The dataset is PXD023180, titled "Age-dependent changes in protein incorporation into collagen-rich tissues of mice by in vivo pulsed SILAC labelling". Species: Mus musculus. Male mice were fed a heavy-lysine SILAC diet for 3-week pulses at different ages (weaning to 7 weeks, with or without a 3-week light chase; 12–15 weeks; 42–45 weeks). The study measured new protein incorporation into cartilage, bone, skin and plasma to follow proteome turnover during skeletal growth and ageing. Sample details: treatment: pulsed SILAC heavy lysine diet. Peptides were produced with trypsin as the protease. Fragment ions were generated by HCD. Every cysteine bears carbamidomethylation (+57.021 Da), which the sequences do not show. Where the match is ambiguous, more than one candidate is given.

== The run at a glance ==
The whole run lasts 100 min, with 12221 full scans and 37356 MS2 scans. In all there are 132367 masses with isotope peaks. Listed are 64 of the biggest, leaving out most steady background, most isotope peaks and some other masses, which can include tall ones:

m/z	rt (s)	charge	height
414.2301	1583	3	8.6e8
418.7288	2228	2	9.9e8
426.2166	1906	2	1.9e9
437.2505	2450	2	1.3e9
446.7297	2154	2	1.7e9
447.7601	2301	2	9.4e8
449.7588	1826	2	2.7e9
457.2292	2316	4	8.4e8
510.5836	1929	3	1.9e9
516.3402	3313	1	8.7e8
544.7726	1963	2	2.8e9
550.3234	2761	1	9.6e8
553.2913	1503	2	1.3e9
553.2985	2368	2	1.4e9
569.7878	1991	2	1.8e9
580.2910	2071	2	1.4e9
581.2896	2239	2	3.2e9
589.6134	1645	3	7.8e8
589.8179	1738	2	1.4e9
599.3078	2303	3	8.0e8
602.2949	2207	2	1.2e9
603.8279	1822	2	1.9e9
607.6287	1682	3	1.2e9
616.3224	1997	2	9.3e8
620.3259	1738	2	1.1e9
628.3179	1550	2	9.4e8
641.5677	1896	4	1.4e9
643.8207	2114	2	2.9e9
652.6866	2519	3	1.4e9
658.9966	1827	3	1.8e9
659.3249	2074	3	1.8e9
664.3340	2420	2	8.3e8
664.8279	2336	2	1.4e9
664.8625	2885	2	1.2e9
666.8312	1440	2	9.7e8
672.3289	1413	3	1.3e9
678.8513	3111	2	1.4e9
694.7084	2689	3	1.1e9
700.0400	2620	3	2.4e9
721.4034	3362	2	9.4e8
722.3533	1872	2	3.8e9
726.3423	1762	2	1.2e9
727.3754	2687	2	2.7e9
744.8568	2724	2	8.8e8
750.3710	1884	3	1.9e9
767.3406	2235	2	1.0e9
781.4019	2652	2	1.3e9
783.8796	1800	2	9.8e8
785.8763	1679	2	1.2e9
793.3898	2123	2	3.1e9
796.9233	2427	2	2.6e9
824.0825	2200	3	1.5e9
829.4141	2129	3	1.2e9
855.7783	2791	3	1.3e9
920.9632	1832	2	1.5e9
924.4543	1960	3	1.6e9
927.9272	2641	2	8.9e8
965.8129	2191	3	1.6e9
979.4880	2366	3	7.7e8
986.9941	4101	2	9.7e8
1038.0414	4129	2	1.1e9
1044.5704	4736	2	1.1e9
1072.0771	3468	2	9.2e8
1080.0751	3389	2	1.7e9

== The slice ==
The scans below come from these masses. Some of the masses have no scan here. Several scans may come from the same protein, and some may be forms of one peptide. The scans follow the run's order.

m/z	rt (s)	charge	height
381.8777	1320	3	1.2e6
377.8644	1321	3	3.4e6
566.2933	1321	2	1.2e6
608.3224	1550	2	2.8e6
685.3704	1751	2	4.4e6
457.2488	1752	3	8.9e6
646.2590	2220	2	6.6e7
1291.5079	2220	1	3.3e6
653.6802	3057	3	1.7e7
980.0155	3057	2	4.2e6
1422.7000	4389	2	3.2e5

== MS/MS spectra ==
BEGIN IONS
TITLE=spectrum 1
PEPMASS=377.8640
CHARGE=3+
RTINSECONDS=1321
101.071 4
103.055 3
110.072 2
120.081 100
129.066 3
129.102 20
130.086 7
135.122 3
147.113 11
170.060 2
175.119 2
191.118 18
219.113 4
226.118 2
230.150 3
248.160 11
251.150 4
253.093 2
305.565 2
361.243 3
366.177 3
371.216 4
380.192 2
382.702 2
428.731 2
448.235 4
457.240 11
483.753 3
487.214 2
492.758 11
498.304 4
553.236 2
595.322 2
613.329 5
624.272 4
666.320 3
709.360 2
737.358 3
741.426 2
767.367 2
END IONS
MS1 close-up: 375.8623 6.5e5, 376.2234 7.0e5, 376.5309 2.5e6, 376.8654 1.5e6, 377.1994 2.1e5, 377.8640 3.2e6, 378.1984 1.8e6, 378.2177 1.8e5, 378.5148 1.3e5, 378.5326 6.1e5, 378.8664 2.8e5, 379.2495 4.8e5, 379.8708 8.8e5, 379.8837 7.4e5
Assigned peaks: 147.11: y1 +K | 248.16: y2 +T | 361.24: y3 +L | 498.30: y4 +H | 613.33: y5 +D | 741.43: y6 +K | 371.22: y6++ | 428.73: y7++ +D | 457.24: y8++ +G | 492.76: y9++ +A | 219.11: b2 +FA | 129.10: y1-H2O | 130.09: y1-NH3 | 230.15: y2-H2O | 595.32: y5-H2O | 448.24: y8-H2O++ | 483.75: y9-H2O++ | 191.12: a2 | 101.07: internal AG-CO | 129.07: internal AG | 251.15: internal HL | 253.09: internal DH | 366.18: internal DHL | 110.07: H immonium | 120.08: F immonium
Ranked matches:
1. FAGDKDHLTK | 0.99
From: Protein S100-A10 (S100a10, P08207)

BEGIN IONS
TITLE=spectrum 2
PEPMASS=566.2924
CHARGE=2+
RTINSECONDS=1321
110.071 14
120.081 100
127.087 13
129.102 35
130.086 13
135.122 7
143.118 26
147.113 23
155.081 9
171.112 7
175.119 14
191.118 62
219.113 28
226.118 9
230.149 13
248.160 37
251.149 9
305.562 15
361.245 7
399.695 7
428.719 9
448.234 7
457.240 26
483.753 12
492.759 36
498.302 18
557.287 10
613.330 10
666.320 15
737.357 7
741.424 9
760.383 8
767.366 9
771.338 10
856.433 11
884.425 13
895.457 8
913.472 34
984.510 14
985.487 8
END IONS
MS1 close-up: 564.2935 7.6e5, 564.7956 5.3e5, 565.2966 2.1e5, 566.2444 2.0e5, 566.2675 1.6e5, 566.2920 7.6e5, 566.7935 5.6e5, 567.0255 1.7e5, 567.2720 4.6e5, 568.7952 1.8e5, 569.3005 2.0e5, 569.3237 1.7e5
Same neutral mass as scan 1, in a different charge state and at about the same time. Recurring here: scan 1's y1, y2, y3, y4, y5, y6, y8++ and y9++.
Assigned peaks: 147.11: y1 +K | 248.16: y2 +T | 361.25: y3 +L | 498.30: y4 +H | 613.33: y5 +D | 741.42: y6 +K | 913.47: y8 +GD | 457.24: y8++ | 984.51: y9 +A | 492.76: y9++ | 219.11: b2 +FA | 771.34: b7 | 884.43: b8 +L | 129.10: y1-H2O | 130.09: y1-NH3 | 230.15: y2-H2O | 895.46: y8-H2O | 448.23: y8-H2O++ | 483.75: y9-H2O++ | 191.12: a2 | 856.43: a8 | 557.29: parent-H2O++ | 251.15: internal HL | 110.07: H immonium | 120.08: F immonium
Ranked matches:
1. FAGDKDHLTK | 0.99
From: Protein S100-A10 (S100a10, P08207)

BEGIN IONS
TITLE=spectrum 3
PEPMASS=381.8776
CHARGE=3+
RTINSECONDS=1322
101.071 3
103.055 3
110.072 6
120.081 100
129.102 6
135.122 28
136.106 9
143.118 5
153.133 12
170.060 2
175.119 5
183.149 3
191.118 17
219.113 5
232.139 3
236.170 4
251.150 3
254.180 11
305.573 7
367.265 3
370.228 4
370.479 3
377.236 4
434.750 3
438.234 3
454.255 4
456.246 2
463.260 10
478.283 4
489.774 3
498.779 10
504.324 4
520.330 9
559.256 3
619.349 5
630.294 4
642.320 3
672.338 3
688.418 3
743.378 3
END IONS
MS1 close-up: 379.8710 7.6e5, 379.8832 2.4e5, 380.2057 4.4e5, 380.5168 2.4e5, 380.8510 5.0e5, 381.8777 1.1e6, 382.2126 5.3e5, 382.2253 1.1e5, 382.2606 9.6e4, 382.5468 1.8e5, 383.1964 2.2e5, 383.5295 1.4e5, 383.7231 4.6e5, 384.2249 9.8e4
Against scan 2, the neutral mass is about 12.04 Da heavier. The peaks in common include scan 2's b2. Moved by the same mass, divided by the ion's charge: scan 2's y8++ to 463.26, y9++ to 498.78.
Assigned peaks: 153.13: y1 +K[Label:13C(6)] | 254.18: y2 +T | 367.27: y3 +L | 504.32: y4 +H | 619.35: y5 +D | 377.24: y6++ +K[Label:13C(6)] | 434.75: y7++ +D | 463.26: y8++ +G | 498.78: y9++ +A | 219.11: b2 +FA | 135.12: y1-H2O | 136.11: y1-NH3 | 236.17: y2-H2O | 454.26: y8-H2O++ | 489.77: y9-H2O++ | 191.12: a2 | 251.15: internal HL | 110.07: H immonium | 120.08: F immonium
Ranked matches:
1. FAGDK[Label:13C(6)]DHLTK[Label:13C(6)] | 0.99
From: Protein S100-A10 (S100a10, P08207)

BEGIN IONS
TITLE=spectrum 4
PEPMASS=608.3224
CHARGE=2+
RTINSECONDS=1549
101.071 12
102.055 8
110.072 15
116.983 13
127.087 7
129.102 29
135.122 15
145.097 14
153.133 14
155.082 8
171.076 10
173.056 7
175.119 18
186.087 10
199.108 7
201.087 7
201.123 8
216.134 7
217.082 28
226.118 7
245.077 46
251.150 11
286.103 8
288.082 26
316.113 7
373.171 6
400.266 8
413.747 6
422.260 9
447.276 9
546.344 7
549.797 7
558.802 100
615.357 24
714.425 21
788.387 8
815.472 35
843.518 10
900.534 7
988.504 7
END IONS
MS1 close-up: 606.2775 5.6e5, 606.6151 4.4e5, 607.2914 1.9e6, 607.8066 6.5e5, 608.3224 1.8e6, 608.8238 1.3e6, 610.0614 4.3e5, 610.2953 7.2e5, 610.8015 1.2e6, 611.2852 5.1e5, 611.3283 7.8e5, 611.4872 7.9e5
Assigned peaks: 175.12: y1 +R | 400.27: y3 +PK | 615.36: y5 +TN | 714.43: y6 +V | 815.47: y7 +T | 173.06: b2 +GD | 288.08: b3 +D
Ranked matches:
1. GDDLTVTNPKR | 0.99
From: Beta-enolase (Eno3, P21550) (or a close relative)

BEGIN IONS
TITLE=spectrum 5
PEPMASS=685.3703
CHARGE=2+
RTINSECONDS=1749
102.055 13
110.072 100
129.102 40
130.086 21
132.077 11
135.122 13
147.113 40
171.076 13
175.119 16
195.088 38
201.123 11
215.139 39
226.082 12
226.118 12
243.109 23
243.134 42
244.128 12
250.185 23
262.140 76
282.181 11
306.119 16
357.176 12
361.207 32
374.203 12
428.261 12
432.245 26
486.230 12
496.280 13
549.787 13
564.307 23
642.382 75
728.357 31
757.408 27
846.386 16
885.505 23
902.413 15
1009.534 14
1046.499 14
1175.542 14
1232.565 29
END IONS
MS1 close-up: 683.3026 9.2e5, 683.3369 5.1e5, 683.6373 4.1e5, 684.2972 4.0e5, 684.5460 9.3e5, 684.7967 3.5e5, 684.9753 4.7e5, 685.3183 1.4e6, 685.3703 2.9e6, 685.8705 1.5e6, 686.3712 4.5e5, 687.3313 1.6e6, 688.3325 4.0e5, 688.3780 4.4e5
Assigned peaks: 147.11: y1 +K | 262.14: y2 +D | 361.21: y3 +V | 432.25: y4 +A | 642.38: y6 +PL | 757.41: y7 +D | 885.51: y8 +K | 564.31: y10++ +NQ | 243.13: b2 +LE | 357.18: b3 +N | 728.36: b6 +QKD | 1009.53: b9 +PLA | 129.10: y1-H2O | 130.09: y1-NH3 | 244.13: y2-H2O | 215.14: a2 | 243.11: internal NQ | 282.18: internal PLA | 486.23: internal NQKD | 496.28: internal PLAVD | 102.06: E immonium
Ranked matches:
1. LENQKDPLAVDK | 0.99
From: Protein S100-A10 (S100a10, P08207)

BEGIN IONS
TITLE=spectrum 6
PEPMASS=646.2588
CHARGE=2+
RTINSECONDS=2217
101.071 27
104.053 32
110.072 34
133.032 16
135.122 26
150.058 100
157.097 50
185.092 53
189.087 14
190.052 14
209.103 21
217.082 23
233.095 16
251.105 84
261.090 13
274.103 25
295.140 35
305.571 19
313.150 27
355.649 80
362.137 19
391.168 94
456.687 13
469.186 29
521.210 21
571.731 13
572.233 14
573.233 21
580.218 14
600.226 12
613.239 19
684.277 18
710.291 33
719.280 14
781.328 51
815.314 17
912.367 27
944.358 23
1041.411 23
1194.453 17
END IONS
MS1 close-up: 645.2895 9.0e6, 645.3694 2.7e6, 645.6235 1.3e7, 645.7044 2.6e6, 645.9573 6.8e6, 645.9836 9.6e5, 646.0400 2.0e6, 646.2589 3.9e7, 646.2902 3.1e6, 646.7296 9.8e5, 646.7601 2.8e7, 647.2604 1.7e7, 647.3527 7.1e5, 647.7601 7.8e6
Assigned peaks: 150.06: y1 +M | 251.11: y2 +T | 719.28: y6 | 1194.45: y10 | 185.09: b2 +PS | 313.15: b3 +Q | 573.23: b5 +ME | 710.29: b6 +H | 355.65: b6++ | 781.33: b7 +A | 391.17: b7++ | 912.37: b8 +M | 456.69: b8++ | 1041.41: b9 +E | 521.21: b9++ | 571.73: b10++ +T | 233.10: y2-H2O | 362.14: y3-H2O | 295.14: b3-H2O | 157.10: a2 | 209.10: internal HA | 261.09: internal ME | 469.19: internal MEHA | 101.07: Q immonium | 104.05: M immonium | 110.07: H immonium | 572.23: b10++ 13C
Ranked matches:
1. PSQMEHAMETM | 0.99
From: Protein S100-A10 (S100a10, P08207)

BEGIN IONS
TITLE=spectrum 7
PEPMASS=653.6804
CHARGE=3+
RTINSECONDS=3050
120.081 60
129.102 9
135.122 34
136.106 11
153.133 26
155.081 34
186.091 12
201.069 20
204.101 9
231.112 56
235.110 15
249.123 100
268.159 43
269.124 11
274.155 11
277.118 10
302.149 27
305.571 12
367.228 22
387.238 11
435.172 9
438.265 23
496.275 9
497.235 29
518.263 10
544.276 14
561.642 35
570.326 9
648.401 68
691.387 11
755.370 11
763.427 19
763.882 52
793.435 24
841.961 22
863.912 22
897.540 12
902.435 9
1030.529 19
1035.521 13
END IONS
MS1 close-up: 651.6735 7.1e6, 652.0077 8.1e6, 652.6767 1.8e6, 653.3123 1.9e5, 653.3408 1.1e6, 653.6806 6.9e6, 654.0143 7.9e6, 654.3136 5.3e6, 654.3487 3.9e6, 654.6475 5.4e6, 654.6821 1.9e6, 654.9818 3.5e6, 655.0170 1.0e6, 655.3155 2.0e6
Assigned peaks: 153.13: y1 +K[Label:13C(6)] | 268.16: y2 +D | 367.23: y3 +V | 438.27: y4 +A | 648.40: y6 +PL | 763.43: y7 +D | 897.54: y8 +K[Label:13C(6)] | 570.33: y10++ +NQ | 691.39: y12++ +LE | 793.44: y14++ +GF | 841.96: y15++ +P | 561.64: y15+++ | 277.12: b2 +EF | 135.12: y1-H2O | 136.11: y1-NH3 | 249.12: a2 | 155.08: internal PG | 302.15: internal FPG | 496.28: internal PLAVD | 544.28: internal PGFLE | 120.08: F immonium
Ranked matches:
1. EFPGFLENQK[Label:13C(6)]DPLAVDK[Label:13C(6)] | 0.99
From: Protein S100-A10 (S100a10, P08207)

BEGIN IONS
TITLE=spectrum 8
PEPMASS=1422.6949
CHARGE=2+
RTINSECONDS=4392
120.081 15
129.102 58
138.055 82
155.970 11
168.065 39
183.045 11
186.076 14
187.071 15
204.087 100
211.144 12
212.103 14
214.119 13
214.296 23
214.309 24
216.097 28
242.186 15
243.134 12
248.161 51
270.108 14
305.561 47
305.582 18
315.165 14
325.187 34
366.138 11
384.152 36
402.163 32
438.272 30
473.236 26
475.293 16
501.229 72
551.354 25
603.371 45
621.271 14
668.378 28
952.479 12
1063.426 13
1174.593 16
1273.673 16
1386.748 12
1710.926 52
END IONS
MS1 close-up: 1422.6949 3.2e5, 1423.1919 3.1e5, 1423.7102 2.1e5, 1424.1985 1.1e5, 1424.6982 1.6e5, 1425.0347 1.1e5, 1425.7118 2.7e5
Assigned peaks: 248.16: y2 +KT | 603.37: y5 +ELL | 1273.67: y11 | 1386.75: y12 +L | 1710.93: y15 +PNI | 187.07: b2 +DA | 402.16: b4 +TN | 501.23: b5 +V | 1063.43: b11 | 270.11: b3-H2O | 384.15: b4-H2O | 473.24: a5 | 315.17: internal TNV | 325.19: internal PNI | 438.27: internal PNIL | 120.08: F immonium
Ranked matches:
1. DATNVGDEGGFAPNILENNEALELLKT | 0.90
From: Beta-enolase (Eno3, P21550)

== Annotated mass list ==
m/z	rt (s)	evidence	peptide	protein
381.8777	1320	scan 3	FAGDK[Label:13C(6)]DHLTK[Label:13C(6)]	S100a10
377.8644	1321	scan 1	FAGDKDHLTK	S100a10
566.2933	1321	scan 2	FAGDKDHLTK	S100a10
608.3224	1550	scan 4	GDDLTVTNPKR	Eno3 (or a close relative)
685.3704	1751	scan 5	LENQKDPLAVDK	S100a10
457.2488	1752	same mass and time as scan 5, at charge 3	LENQKDPLAVDK	S100a10
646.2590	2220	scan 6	PSQMEHAMETM	S100a10
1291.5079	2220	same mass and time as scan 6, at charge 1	PSQMEHAMETM	S100a10
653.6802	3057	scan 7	EFPGFLENQK[Label:13C(6)]DPLAVDK[Label:13C(6)]	S100a10
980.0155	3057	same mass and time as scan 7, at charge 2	EFPGFLENQK[Label:13C(6)]DPLAVDK[Label:13C(6)]	S100a10
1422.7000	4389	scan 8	DATNVGDEGGFAPNILENNEALELLKT	Eno3

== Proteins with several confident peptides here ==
- Scans 1, 2, 3, 5, 6 and 7: 4 peptides of Protein S100-A10 (S100a10, P08207). These scans cover residues 2-12, 19-28 and 38-54 of its 97 residues.
- Scans 4 and 8: 2 peptides of Beta-enolase (Eno3, P21550). These scans cover residues 203-229 and 317-327 of its 434 residues. 1 of the peptides could also come from a close relative.